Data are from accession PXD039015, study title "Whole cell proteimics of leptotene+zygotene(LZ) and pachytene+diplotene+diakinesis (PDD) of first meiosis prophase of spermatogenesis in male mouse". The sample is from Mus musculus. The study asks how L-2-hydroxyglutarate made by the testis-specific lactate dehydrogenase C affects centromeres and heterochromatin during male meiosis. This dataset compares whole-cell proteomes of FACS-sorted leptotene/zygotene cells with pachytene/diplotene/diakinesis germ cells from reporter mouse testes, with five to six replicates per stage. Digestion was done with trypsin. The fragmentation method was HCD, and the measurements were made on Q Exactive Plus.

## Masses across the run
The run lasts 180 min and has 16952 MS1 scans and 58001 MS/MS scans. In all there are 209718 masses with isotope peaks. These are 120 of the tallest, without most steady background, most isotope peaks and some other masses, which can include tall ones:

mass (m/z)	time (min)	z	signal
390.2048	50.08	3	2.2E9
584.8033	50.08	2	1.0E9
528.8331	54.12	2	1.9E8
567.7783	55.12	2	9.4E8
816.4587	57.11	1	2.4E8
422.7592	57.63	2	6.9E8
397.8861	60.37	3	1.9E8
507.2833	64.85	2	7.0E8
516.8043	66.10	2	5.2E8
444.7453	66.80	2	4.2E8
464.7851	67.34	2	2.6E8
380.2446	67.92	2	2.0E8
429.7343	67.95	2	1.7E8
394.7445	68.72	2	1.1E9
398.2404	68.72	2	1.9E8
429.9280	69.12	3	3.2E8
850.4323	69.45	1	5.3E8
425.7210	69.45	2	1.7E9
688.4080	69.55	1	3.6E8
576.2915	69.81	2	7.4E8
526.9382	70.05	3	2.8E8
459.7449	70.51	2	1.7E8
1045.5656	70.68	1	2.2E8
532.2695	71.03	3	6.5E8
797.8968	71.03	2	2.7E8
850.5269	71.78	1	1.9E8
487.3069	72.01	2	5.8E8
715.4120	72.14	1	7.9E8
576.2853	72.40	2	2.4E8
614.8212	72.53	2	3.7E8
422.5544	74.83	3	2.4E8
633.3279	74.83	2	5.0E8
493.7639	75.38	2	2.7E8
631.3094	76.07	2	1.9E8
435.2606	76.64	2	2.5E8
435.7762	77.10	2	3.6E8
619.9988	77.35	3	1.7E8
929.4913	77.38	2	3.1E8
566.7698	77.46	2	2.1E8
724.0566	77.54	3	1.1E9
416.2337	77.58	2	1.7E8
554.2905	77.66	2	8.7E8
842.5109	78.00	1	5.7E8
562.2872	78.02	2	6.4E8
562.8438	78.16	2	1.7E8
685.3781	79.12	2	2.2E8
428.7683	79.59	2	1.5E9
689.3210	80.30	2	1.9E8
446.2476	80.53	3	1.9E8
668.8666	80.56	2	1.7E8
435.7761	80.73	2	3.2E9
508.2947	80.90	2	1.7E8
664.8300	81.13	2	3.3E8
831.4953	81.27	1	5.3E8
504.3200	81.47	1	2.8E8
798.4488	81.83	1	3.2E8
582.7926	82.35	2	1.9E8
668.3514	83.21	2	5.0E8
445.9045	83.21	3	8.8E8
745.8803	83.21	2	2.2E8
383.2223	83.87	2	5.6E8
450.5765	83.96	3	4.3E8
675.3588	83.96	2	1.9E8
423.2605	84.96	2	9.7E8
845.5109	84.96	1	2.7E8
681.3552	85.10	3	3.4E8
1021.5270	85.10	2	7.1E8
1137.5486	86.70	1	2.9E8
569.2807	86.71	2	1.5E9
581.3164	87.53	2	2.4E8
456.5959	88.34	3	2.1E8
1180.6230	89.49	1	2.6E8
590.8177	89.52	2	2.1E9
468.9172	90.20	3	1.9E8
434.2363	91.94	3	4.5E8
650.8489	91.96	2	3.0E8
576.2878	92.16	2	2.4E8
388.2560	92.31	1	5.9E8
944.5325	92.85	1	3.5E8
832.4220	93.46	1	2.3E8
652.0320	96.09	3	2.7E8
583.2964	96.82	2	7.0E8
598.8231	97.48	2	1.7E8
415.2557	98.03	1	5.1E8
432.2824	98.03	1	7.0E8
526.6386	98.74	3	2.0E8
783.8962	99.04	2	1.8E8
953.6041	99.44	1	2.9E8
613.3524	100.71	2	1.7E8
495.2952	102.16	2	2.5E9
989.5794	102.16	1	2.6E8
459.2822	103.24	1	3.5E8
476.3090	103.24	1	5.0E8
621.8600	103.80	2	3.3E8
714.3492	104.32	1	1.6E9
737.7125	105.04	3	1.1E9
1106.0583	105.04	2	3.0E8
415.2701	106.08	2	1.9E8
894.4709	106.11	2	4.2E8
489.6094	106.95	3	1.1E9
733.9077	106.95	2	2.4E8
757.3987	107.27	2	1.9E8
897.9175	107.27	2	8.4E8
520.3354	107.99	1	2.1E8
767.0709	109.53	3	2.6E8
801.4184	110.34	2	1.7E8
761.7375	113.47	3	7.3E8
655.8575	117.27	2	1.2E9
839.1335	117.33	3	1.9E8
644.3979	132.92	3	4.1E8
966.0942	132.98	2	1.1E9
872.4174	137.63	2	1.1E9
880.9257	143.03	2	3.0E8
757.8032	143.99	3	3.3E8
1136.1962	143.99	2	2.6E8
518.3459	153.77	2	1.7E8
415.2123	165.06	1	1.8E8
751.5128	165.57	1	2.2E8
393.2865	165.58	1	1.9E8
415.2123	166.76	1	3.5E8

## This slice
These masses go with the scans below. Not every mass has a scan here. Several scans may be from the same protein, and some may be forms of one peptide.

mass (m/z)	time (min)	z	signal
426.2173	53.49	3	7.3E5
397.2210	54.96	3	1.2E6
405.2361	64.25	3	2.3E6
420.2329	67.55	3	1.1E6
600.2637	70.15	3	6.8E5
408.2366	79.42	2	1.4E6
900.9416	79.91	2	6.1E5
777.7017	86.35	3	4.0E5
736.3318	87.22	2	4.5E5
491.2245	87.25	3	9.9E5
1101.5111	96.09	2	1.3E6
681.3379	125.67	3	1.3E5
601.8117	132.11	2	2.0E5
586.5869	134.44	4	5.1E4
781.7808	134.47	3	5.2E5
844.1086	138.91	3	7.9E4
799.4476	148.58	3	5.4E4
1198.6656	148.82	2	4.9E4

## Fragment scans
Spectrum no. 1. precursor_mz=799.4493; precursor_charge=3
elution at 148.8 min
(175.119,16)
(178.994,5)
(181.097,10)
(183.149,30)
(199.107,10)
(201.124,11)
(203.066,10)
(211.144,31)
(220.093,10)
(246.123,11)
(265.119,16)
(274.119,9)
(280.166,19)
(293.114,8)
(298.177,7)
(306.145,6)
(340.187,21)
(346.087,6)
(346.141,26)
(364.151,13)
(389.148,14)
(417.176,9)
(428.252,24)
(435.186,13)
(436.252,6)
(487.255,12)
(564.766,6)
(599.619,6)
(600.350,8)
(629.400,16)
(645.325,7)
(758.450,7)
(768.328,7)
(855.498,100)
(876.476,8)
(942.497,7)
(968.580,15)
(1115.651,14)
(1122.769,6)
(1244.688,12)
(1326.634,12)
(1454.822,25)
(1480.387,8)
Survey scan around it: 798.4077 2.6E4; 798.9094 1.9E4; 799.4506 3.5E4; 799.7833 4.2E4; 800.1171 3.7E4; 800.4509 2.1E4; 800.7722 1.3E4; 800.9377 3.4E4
Peak labels:
855.498: y7
211.144: int. PI
183.149: int. PI-CO
346.141: b3-H2O
1454.822: y12
428.252: y7++
340.187: int. PLE
280.166: int. PTV-H2O
265.119: a2
175.119: y1
629.400: y5
968.580: y8
1115.651: y9
364.151: b3
435.186: b4
1244.688: y10
487.255: int. PLEF
201.124: int. TV
199.107: int. PT
181.097: int. PT-H2O
417.176: b4-H2O
293.114: b2
645.325: b6
298.177: int. PTV
758.450: y6
942.497: b9
306.145: int. YAA
Candidate: EYAAPIPTVPLEFLPEEIVLR (99%)

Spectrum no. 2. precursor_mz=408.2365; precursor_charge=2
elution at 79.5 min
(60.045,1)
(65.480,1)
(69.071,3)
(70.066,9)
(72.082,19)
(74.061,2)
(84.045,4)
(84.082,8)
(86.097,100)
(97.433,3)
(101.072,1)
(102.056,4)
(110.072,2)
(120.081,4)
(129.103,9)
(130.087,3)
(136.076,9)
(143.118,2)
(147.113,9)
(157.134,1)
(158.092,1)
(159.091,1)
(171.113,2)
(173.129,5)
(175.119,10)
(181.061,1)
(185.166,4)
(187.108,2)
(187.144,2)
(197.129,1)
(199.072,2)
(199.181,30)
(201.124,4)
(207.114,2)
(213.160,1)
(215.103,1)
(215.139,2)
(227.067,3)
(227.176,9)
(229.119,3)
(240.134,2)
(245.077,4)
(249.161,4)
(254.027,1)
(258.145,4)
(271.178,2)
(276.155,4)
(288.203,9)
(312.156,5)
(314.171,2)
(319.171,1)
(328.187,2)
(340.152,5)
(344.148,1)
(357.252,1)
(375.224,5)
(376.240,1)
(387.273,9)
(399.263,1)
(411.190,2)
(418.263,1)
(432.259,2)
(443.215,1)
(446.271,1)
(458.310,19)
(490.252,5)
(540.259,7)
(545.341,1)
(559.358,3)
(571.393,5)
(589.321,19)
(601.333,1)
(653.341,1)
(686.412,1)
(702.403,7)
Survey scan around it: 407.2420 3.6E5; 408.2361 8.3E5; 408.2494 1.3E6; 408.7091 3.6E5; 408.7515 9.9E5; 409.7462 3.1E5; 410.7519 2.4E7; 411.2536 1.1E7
Peak labels:
86.097: Imm-L/I
72.082: Imm-V
458.310: y4
175.119: y1
387.273: y3
288.203: y2
571.393: y5
340.152: b3-H2O
84.045: Imm-E-H2O
102.056: a1
201.124: int. DI-CO
185.166: int. VI-CO
245.077: b2
227.067: b2-H2O
229.119: int. DI
271.178: y2-NH3
143.118: int. AV-CO
411.190: b4-H2O
171.113: int. AV
213.160: int. VI
158.092: y1-NH3
Candidate: EDIAVIR (99%)
Another precursor seems to contribute: ILVDVEK/2 at m/z 408.25, with y1 147.113, b2 227.176, y2 276.155, y3 375.224, y4 490.252, y5 589.321, y6 702.403

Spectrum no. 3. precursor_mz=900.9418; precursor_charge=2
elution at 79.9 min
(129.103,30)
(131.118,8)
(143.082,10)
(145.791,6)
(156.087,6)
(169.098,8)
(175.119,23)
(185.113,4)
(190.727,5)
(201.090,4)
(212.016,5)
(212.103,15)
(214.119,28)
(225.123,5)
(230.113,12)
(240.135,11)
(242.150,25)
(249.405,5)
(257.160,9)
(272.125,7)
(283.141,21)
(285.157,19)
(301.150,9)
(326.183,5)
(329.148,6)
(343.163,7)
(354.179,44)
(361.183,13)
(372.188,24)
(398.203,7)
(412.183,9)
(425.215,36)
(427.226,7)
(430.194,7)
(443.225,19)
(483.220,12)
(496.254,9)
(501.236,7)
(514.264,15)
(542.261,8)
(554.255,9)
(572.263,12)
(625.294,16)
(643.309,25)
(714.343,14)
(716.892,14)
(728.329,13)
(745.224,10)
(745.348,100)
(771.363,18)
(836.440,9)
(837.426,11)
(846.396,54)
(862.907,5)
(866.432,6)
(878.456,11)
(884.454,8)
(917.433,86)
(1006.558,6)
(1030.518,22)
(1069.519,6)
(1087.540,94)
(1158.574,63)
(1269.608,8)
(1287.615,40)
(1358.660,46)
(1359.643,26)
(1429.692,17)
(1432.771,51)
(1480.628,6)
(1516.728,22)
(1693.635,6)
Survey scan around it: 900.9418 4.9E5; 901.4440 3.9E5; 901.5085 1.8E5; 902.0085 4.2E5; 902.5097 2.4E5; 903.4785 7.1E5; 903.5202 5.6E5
Peak labels:
745.348: y7
1087.540: y11
917.433: y9
1158.574: y12
846.396: y8
1358.660: y14
354.179: b5-H2O
1287.615: y13
425.215: b6-H2O
214.119: b3
242.150: int. AGI
643.309: b8
372.188: b5
175.119: y1
1030.518: y10
1516.728: y16
285.157: b4
443.225: b6
771.363: b10
1429.692: y15
625.294: b8-H2O
212.103: int. AAS-H2O
514.264: b7
714.343: b9
361.183: y3
728.329: y7-NH3
230.113: int. AAS
143.082: b2
496.254: b7-H2O
301.150: int. AAAS
257.160: a4
884.454: b11
1269.608: y13-H2O
343.163: int. AAEA
272.125: int. AAE
866.432: b11-H2O
329.148: int. AEAG
Candidate: AAAASAAEAGIATPGTEGER (99%)

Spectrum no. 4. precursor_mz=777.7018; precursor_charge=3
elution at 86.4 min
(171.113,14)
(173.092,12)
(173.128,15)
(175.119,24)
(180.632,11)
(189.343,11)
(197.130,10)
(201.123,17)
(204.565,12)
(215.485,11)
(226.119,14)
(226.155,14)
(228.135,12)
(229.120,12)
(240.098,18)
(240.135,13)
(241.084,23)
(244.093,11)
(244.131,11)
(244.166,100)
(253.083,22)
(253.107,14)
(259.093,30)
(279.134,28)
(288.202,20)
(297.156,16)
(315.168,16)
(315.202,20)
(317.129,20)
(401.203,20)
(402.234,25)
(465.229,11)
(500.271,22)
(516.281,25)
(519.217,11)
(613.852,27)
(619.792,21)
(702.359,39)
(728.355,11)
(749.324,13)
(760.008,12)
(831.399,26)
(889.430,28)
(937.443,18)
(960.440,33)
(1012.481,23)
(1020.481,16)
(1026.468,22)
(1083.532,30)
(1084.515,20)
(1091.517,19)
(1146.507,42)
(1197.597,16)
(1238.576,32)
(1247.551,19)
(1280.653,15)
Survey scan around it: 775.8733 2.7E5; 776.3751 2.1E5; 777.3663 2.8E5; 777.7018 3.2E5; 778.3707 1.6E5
Peak labels:
244.166: y2
1146.507: y10
702.359: y6
960.440: y8
1083.532: b11
831.399: y7
402.234: y4
516.281: y5
315.202: y3
1247.551: y11
226.155: y2-H2O
240.135: b3-NH3
228.135: int. GLG
Candidate: KAGLGPTEEEATGEEEWNSAPK selected as M+1 (90%)

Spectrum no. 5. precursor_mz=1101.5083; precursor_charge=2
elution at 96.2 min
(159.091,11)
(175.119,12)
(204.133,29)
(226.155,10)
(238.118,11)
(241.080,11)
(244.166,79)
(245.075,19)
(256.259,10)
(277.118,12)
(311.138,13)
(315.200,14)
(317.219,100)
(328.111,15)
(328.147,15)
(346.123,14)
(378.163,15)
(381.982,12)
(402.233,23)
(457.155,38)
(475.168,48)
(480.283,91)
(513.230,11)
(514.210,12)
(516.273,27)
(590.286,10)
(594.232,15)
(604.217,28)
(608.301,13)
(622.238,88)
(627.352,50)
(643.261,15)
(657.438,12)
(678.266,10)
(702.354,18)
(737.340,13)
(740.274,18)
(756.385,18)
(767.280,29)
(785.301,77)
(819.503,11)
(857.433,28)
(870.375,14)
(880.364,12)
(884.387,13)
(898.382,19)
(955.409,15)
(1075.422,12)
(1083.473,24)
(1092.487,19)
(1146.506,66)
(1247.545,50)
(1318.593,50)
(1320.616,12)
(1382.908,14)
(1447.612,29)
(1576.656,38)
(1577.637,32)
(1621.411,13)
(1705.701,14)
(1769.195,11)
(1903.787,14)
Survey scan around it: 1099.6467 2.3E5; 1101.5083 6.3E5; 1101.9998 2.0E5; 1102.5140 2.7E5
Peak labels:
244.166: y2
1146.506: y10
1247.545: y11
1318.593: y12
1576.656: y14
1447.612: y13
516.273: y5
402.233: y4
1092.487: precursor-H2O++
702.354: y6
328.147: int. PTE
315.200: y3
1705.701: y15
1903.787: y17
737.340: b8-H2O
884.387: b9
608.301: b7-H2O
159.091: Imm-W
226.155: y2-H2O
Candidate: AGLGPTEEEATGEEEWNSAPK (90%)

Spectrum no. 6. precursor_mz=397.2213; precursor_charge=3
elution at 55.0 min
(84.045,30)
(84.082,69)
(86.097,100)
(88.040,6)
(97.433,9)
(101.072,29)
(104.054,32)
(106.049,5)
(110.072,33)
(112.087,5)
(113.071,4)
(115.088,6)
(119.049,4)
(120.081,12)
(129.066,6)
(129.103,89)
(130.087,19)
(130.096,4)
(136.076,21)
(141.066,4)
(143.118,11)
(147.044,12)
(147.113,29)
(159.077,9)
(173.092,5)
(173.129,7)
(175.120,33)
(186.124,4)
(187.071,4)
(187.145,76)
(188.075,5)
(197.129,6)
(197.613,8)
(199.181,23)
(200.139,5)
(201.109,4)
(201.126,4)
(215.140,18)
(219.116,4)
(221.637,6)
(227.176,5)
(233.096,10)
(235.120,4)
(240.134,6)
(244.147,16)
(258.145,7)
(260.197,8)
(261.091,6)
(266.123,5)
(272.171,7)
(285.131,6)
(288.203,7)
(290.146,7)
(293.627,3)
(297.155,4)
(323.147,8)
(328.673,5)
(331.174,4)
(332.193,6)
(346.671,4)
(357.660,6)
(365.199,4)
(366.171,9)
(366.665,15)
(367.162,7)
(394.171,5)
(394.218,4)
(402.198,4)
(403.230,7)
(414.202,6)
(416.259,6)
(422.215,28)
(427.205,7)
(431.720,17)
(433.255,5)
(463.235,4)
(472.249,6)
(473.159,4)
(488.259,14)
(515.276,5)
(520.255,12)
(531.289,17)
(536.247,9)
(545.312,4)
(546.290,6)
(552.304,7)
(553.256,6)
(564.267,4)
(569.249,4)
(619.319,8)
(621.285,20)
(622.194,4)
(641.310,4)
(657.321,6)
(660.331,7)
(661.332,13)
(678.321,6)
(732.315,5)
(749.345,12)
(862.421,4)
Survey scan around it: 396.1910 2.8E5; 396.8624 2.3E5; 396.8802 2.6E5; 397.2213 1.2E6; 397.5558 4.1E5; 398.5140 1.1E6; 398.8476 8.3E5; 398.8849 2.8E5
Peak labels:
86.097: Imm-L/I
187.145: a2
110.072: Imm-H
175.120: y1
84.045: Imm-Q-NH3
101.072: Imm-Q
621.285: y5
215.140: b2
431.720: y7++
366.665: y6-NH3++
488.259: y8++
749.345: y6
366.171: y6-H2O++
323.147: int. QGH
427.205: y3
290.146: y2
88.040: Imm-D
197.129: b2-H2O
112.087: Imm-R-NH3
732.315: y6-NH3
564.267: y4
862.421: y7
Candidate: TLLLQGHHDR (99%)

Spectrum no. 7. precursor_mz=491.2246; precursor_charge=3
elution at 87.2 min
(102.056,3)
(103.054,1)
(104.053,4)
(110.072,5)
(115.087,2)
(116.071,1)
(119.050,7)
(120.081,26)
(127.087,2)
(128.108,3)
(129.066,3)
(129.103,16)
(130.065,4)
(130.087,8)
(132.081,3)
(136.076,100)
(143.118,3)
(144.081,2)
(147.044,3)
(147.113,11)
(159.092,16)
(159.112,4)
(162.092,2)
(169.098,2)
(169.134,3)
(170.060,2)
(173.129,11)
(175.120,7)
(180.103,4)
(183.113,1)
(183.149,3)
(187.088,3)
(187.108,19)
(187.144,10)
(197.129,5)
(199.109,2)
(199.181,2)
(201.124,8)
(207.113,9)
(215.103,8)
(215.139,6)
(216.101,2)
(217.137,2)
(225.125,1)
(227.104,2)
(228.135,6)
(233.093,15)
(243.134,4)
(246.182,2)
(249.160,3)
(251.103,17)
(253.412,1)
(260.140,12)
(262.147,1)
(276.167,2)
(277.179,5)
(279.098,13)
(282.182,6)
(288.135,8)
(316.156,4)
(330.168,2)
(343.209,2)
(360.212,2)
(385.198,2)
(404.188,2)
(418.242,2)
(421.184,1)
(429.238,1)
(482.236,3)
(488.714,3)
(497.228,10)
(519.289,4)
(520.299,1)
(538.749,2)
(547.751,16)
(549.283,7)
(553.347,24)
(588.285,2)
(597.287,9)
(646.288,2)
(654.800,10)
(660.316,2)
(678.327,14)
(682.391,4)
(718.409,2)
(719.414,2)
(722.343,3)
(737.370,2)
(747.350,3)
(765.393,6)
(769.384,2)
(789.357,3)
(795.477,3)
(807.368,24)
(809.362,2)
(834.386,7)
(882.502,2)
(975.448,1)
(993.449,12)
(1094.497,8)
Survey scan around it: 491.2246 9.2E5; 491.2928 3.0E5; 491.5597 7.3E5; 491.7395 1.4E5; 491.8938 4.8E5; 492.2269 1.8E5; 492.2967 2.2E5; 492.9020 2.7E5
Peak labels:
136.076: Imm-Y
807.368: y6
187.108: int. DV-CO
251.103: a2
129.103: y1-H2O
159.092: Imm-W
547.751: y8++
678.327: y5
279.098: b2
993.449: y7
260.140: int. TW-CO
147.113: y1
173.129: int. VT-CO
654.800: y10++
497.228: y7++
597.287: y9++
130.087: y1-NH3
288.135: int. TW
215.103: int. DV
1094.497: y8
201.124: int. VT
549.283: y4
104.053: Imm-M
789.357: y6-H2O
102.056: Imm-E
488.714: y7-NH3++
588.285: y9-H2O++
418.242: y3
660.316: y5-H2O
404.188: y6++
646.288: y10-NH3++
538.749: y8-H2O++
183.113: int. VT-H2O
Candidate: YDVTWEEMRDK (99%)

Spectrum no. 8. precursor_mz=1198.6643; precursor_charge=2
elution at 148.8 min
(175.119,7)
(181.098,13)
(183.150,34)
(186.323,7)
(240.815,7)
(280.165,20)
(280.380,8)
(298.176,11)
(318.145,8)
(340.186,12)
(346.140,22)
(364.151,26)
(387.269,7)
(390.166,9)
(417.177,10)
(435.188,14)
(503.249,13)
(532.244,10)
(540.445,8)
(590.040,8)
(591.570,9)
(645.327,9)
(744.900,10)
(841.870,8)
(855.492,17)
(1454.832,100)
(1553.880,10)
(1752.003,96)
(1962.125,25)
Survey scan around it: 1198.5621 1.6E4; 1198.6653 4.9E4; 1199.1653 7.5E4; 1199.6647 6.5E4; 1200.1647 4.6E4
Same neutral mass as scan 1, at another charge and at about the same time. Recurring here: that scan's b3, b4, b6, y1, y7 and y12.
Peak labels:
1454.832: y12
1752.003: y15
364.151: b3
1962.125: y17
346.140: b3-H2O
280.165: int. PTV-H2O
855.492: y7
435.188: b4
340.186: int. PLE
298.176: int. PTV
532.244: b5
417.177: b4-H2O
1553.880: y13
645.327: b6
387.269: y3
175.119: y1
Candidate: EYAAPIPTVPLEFLPEEIVLR (90%)

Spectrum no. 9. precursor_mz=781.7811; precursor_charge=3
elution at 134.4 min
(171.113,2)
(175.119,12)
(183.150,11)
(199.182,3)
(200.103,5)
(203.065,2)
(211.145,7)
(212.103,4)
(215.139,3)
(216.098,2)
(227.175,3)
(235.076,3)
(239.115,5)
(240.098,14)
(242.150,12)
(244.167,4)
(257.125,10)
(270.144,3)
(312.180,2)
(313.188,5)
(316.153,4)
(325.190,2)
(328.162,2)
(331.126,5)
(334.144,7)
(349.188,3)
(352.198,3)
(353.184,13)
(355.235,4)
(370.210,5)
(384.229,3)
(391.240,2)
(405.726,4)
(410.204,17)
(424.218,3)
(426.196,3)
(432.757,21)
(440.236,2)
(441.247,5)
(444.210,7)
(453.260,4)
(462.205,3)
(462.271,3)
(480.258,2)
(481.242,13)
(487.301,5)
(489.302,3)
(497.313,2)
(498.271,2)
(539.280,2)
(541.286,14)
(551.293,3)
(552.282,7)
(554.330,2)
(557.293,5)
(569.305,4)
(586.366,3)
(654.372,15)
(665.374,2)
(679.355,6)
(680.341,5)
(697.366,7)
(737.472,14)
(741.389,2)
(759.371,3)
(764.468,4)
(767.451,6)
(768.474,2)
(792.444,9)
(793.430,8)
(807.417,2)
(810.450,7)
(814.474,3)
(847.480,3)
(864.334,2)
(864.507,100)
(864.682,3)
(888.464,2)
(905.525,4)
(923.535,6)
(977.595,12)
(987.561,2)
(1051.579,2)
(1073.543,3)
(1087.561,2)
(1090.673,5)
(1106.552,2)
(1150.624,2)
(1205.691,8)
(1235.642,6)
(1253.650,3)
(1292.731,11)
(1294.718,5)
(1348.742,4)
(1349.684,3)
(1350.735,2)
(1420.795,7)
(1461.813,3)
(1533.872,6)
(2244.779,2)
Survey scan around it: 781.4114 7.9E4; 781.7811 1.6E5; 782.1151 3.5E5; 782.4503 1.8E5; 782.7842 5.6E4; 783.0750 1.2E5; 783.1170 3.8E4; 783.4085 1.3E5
Peak labels:
864.507: y7
432.757: y7++
410.204: b4-NH3
654.372: y5
541.286: y4
240.098: b2-NH3
481.242: b5-NH3
353.184: b3-NH3
977.595: y8
242.150: int. QL
175.119: y1
183.150: int. LP-CO
1292.731: y11
257.125: b2
792.444: b8-H2O
793.430: b8-NH3
1205.691: y10
552.282: b6-NH3
1420.795: y12
810.450: b8
444.210: int. LQSD
211.145: int. LP
697.366: b7
767.451: y6
679.355: b7-H2O
1533.872: y13
1235.642: b12-H2O
923.535: b9
313.188: int. AQI
331.126: int. QSD
200.103: int. AQ
680.341: b7-NH3
1090.673: y9
370.210: b3
239.115: b2-H2O
905.525: b9-H2O
569.305: b6
316.153: int. SDL
1348.742: b13-H2O
355.235: int. QIL
1253.650: b12
199.182: int. IL-CO
551.293: b6-H2O
352.198: b3-H2O
215.139: int. LT
227.175: int. IL
1461.813: b14-H2O
384.229: y6++
847.480: y7-NH3
489.302: y8++
312.180: y2
171.113: int. LG
480.258: b5-H2O
203.065: int. SD
440.236: y3
216.098: int. QS
328.162: int. GAAQ
987.561: y18++
1051.579: b10
498.271: b5
Candidate: QQLGAAQILQSDLLPILTQHR (99%)

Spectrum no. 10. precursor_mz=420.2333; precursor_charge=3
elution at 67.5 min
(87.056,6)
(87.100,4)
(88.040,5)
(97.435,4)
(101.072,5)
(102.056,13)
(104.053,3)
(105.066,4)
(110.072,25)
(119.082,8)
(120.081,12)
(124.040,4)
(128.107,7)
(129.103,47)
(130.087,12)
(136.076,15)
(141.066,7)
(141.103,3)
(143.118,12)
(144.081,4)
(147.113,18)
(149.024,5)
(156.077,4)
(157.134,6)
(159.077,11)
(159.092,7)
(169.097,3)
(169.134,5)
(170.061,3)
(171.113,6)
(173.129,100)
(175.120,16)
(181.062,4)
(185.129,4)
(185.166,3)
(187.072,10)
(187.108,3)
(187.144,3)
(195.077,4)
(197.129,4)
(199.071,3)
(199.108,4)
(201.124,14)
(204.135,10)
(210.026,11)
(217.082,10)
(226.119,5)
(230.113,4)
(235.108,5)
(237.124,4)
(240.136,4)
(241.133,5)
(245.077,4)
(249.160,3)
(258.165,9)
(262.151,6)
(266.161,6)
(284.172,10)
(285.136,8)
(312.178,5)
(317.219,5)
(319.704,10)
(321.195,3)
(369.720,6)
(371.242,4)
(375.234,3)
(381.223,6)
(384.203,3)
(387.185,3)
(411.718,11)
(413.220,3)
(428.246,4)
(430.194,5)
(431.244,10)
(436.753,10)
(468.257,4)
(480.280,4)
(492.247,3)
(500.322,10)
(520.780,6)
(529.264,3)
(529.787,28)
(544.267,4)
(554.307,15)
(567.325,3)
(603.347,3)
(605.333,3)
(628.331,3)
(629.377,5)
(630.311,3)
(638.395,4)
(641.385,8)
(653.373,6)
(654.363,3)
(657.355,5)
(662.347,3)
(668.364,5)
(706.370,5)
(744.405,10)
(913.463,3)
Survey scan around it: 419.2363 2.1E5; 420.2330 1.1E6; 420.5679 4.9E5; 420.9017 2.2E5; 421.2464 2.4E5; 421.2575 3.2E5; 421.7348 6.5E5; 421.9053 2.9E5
Peak labels:
173.129: a2
129.103: y1-H2O
529.787: y9++
110.072: Imm-H
147.113: y1
201.124: b2
102.056: Imm-E
130.087: y1-NH3
120.081: Imm-F
431.244: y3
436.753: y7++
284.172: y2
744.405: y6
520.780: y9-H2O++
266.161: y2-H2O
629.377: y5
88.040: Imm-D
430.194: int. GEKD
240.136: b3-H2O
387.185: b4
384.203: int. VFH
630.311: b6
Candidate: SIGEKDVVFHK (99%)

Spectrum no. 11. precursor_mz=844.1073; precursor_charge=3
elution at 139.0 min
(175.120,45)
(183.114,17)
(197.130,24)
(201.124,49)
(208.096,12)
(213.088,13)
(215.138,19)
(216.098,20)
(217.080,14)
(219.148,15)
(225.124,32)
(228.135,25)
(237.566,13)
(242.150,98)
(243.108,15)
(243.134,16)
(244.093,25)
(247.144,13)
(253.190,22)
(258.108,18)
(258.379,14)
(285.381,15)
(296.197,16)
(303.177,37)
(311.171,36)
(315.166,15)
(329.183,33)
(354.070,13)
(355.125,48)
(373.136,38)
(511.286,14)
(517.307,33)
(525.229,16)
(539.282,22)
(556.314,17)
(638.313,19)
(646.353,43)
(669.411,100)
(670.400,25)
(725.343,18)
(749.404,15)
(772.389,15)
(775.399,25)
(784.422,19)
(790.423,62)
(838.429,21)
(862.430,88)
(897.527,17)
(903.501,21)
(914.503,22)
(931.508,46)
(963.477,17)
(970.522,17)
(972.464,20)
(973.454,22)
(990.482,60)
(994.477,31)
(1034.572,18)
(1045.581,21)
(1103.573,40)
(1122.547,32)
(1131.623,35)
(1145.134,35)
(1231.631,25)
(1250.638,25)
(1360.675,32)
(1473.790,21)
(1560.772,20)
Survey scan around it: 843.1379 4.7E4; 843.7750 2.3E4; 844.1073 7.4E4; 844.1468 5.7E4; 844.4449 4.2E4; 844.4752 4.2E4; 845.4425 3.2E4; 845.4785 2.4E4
Peak labels:
862.430: y7
990.482: y8
355.125: b3-H2O
175.120: y1
646.353: y5
1103.573: y9
373.136: b3
303.177: y2
311.171: int. LQS-H2O
329.183: int. LQS
517.307: y4
1360.675: y11
1231.631: y10
775.399: y6
973.454: y8-NH3
838.429: b8-H2O
638.313: b6-H2O
725.343: b7-H2O
525.229: b5-H2O
772.389: y13-NH3++
315.166: y5-NH3++
217.080: a2
Candidate: EDQLGLSLLSLEQLQSEETLQR selected as M+1 (99%)

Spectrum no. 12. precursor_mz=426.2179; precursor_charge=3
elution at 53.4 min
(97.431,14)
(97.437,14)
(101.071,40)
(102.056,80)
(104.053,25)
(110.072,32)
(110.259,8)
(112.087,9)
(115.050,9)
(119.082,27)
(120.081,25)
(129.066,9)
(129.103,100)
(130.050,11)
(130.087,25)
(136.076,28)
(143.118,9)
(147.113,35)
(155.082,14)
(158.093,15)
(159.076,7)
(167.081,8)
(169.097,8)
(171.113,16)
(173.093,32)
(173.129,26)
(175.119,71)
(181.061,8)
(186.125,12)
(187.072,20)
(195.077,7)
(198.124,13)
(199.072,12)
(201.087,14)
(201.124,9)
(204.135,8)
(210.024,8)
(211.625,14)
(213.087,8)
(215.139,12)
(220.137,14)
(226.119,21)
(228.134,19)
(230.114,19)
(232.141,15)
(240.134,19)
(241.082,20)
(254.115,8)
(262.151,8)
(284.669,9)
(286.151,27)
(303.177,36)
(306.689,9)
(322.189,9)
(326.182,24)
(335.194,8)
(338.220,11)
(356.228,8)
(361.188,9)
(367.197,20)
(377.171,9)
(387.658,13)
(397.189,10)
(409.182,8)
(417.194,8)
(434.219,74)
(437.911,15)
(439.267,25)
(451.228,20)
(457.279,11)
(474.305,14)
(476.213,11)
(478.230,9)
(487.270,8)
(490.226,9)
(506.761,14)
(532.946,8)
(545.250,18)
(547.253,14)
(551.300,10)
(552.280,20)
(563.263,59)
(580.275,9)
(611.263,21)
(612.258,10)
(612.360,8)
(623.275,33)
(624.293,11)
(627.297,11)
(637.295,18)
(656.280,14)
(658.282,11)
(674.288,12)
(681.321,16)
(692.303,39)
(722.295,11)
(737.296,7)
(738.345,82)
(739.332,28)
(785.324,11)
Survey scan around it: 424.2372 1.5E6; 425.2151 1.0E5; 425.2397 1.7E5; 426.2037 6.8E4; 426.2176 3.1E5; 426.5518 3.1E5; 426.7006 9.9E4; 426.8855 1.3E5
Peak labels:
102.056: Imm-E
434.219: y3
175.119: y1
563.263: y4
101.071: Imm-Q
692.303: y5
303.177: y2
286.151: y2-NH3
439.267: b4-H2O
104.053: Imm-M
226.119: b2-NH3
545.250: y4-H2O
158.093: y1-NH3
220.137: b4-H2O++
674.288: y5-H2O
457.279: b4
338.220: b3-H2O
112.087: Imm-R-NH3
417.194: y3-NH3
356.228: b3
Candidate: KNLTQEEMQR (99%)

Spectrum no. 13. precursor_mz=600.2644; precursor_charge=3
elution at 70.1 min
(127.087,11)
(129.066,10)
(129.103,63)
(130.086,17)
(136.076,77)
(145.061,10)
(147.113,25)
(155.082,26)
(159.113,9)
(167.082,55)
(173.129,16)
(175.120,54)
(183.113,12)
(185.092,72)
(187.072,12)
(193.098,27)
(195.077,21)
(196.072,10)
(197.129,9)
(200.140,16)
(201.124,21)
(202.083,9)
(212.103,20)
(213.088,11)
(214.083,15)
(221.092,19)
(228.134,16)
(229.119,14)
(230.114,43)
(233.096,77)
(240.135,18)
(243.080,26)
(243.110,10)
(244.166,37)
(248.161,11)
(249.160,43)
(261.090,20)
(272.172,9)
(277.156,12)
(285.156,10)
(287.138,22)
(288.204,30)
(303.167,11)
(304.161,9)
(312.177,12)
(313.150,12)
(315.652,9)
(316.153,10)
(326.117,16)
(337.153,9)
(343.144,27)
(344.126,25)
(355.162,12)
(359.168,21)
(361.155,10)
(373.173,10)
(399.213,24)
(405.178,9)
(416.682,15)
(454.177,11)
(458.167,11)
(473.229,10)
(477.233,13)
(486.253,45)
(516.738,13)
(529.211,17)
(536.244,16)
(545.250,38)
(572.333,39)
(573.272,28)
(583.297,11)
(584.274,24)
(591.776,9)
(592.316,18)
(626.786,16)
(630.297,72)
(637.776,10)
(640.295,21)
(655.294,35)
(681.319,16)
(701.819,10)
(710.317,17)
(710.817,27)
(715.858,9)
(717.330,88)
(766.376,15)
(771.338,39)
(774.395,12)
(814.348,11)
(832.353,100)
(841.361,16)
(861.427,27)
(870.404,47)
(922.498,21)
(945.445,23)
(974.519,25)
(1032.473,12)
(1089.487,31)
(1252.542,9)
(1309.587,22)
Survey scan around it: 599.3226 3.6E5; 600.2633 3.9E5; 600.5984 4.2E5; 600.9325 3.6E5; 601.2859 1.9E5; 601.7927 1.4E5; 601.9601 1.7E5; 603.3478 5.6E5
Peak labels:
832.353: y8
717.330: y7
136.076: Imm-Y
233.096: a2
630.297: y6
175.120: y1
230.114: int. TQ
545.250: y11++
655.294: y13++
1089.487: y11
573.272: y5
193.098: int. GY-CO
710.817: y14-NH3++
343.144: int. MTQ-H2O
243.080: b2-H2O
344.126: b3-H2O
399.213: y3
945.445: y9
1309.587: y13
287.138: y5++
359.168: y7++
201.124: int. SL
212.103: int. TQ-H2O
261.090: b2
221.092: int. GY
529.211: b5-H2O
710.317: y14-H2O++
626.786: y12++
536.244: y11-H2O++
173.129: int. SL-CO
416.682: y8++
229.119: int. LD
516.738: y10++
1032.473: y10
312.177: y2
183.113: int. SL-H2O
814.348: y8-H2O
373.173: int. GSLD
361.155: int. MTQ
316.153: int. SLD
473.229: y9++
315.652: y6++
1252.542: y12
Candidate: EMTQGYGSLDSGSSSHR (99%)
Another precursor seems to contribute: GSSVVMYSNEK/2 at m/z 600.78, with b2 145.061, y1 147.113, y4 477.233, y5 640.295, y6 771.338, y7 870.404

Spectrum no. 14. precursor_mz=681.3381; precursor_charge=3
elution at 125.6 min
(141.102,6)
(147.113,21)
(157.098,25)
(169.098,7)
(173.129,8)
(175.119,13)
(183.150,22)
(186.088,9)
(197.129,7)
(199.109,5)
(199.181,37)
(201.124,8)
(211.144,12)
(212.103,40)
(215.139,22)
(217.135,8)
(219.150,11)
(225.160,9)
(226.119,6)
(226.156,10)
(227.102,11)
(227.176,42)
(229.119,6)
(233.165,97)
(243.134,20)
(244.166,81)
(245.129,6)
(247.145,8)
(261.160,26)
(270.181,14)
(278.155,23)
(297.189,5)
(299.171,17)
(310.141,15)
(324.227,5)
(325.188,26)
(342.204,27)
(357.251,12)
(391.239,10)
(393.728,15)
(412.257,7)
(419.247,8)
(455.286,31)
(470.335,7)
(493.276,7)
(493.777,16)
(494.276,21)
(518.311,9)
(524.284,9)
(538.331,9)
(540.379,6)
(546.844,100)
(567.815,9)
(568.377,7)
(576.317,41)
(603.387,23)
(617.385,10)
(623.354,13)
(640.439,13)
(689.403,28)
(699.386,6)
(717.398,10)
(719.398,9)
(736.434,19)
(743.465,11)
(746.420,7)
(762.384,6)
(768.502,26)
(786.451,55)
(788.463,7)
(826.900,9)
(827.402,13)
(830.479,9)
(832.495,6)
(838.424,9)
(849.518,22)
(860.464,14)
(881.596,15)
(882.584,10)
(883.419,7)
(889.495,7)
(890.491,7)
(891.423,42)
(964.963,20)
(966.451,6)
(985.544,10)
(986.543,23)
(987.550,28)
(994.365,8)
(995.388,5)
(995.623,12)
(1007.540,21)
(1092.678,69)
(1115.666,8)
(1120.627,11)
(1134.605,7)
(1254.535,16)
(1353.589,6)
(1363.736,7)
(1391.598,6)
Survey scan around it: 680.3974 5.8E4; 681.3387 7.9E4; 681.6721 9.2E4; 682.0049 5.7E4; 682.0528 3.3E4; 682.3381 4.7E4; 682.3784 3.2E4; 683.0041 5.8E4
Peak labels:
233.165: a2
891.423: y15++
576.317: y5
689.403: y6
261.160: b2
278.155: y2
147.113: y1
964.963: y16++
299.171: int. LGQ
1254.535: b10
270.181: int. VLG
827.402: y14++ isotope
391.239: y3
826.900: y14++
788.463: y7
412.257: int. LGQI
1353.589: b11
762.384: y13++
Candidate: LFEEFRDSDDVLGQIMK (99%)

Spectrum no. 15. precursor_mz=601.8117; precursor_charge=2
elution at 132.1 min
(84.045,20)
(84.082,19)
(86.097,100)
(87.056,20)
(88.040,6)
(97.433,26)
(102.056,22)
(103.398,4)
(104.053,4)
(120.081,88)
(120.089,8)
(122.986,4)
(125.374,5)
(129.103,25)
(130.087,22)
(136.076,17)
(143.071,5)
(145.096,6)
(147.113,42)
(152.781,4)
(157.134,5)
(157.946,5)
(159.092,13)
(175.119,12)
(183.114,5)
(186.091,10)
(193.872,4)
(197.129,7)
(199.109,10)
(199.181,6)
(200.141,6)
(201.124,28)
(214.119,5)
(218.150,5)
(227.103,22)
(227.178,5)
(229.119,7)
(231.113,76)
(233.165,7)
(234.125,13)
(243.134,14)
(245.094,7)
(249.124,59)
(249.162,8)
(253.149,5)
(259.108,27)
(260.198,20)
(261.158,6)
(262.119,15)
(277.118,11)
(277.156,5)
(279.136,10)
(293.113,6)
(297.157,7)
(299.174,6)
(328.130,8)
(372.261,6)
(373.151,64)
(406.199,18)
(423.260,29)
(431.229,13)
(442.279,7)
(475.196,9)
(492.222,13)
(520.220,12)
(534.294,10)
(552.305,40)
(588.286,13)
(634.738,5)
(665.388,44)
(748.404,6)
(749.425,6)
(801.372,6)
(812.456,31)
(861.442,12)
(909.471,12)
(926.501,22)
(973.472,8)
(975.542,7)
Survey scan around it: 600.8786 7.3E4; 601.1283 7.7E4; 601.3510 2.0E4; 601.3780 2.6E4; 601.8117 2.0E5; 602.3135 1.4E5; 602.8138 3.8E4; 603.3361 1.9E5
Peak labels:
86.097: Imm-L/I
120.081: Imm-F
373.151: b3-H2O
249.124: a2
665.388: y5
147.113: y1
552.305: y4
812.456: y6
423.260: y3
259.108: b2-H2O
129.103: y1-H2O
926.501: y7
130.087: y1-NH3
102.056: a1
84.045: Imm-E-H2O
260.198: y2
87.056: Imm-N
84.082: Imm-K-NH3
406.199: int. LEY
136.076: Imm-Y
262.119: int. FN
243.134: int. LE
234.125: int. FN-CO
520.220: b4-H2O
909.471: y7-NH3
277.118: b2
534.294: y4-H2O
249.162: int. YL-CO
233.165: int. FL-CO
261.158: int. FL
293.113: int. EY
277.156: int. YL
Candidate: EFNFLEYLK (99%)

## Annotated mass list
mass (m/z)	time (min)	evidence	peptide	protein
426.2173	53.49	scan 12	KNLTQEEMQR	Eif3a
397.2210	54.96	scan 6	TLLLQGHHDR	Wdfy1
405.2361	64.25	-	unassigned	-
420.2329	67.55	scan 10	SIGEKDVVFHK	Timeless
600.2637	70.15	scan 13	EMTQGYGSLDSGSSSHR	Timeless
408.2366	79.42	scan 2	EDIAVIR	Ercc2
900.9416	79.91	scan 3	AAAASAAEAGIATPGTEGER	a variant or close relative of Psmd4
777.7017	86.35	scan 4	KAGLGPTEEEATGEEEWNSAPK selected as M+1	Timeless
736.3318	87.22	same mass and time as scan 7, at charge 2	YDVTWEEMRDK	Emc2
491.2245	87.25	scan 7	YDVTWEEMRDK	Emc2
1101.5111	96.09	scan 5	AGLGPTEEEATGEEEWNSAPK	Timeless
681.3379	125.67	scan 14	LFEEFRDSDDVLGQIMK	Timeless
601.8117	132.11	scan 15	EFNFLEYLK	Timeless
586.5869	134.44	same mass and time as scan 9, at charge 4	QQLGAAQILQSDLLPILTQHR	Timeless
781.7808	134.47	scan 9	QQLGAAQILQSDLLPILTQHR	Timeless
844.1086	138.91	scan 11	EDQLGLSLLSLEQLQSEETLQR selected as M+1	Ercc2
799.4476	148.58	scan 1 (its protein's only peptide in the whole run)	EYAAPIPTVPLEFLPEEIVLR	Rad54l2 (rests on one peptide)
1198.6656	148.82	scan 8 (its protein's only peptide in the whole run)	EYAAPIPTVPLEFLPEEIVLR	Rad54l2 (rests on one peptide)

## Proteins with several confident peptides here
- Scans 2 and 11: 2 peptides of General transcription and DNA repair factor IIH helicase subunit XPD (Ercc2, O08811). These scans cover residues 512-518 and 731-752 of its 760 residues.
- Scans 4, 5, 9, 10, 13, 14 and 15: 7 peptides of Protein timeless homolog (Timeless, Q9R1X4). These scans cover residues 53-73, 289-299, 682-690, 796-812, 895-911 and 1137-1158 of its 1197 residues.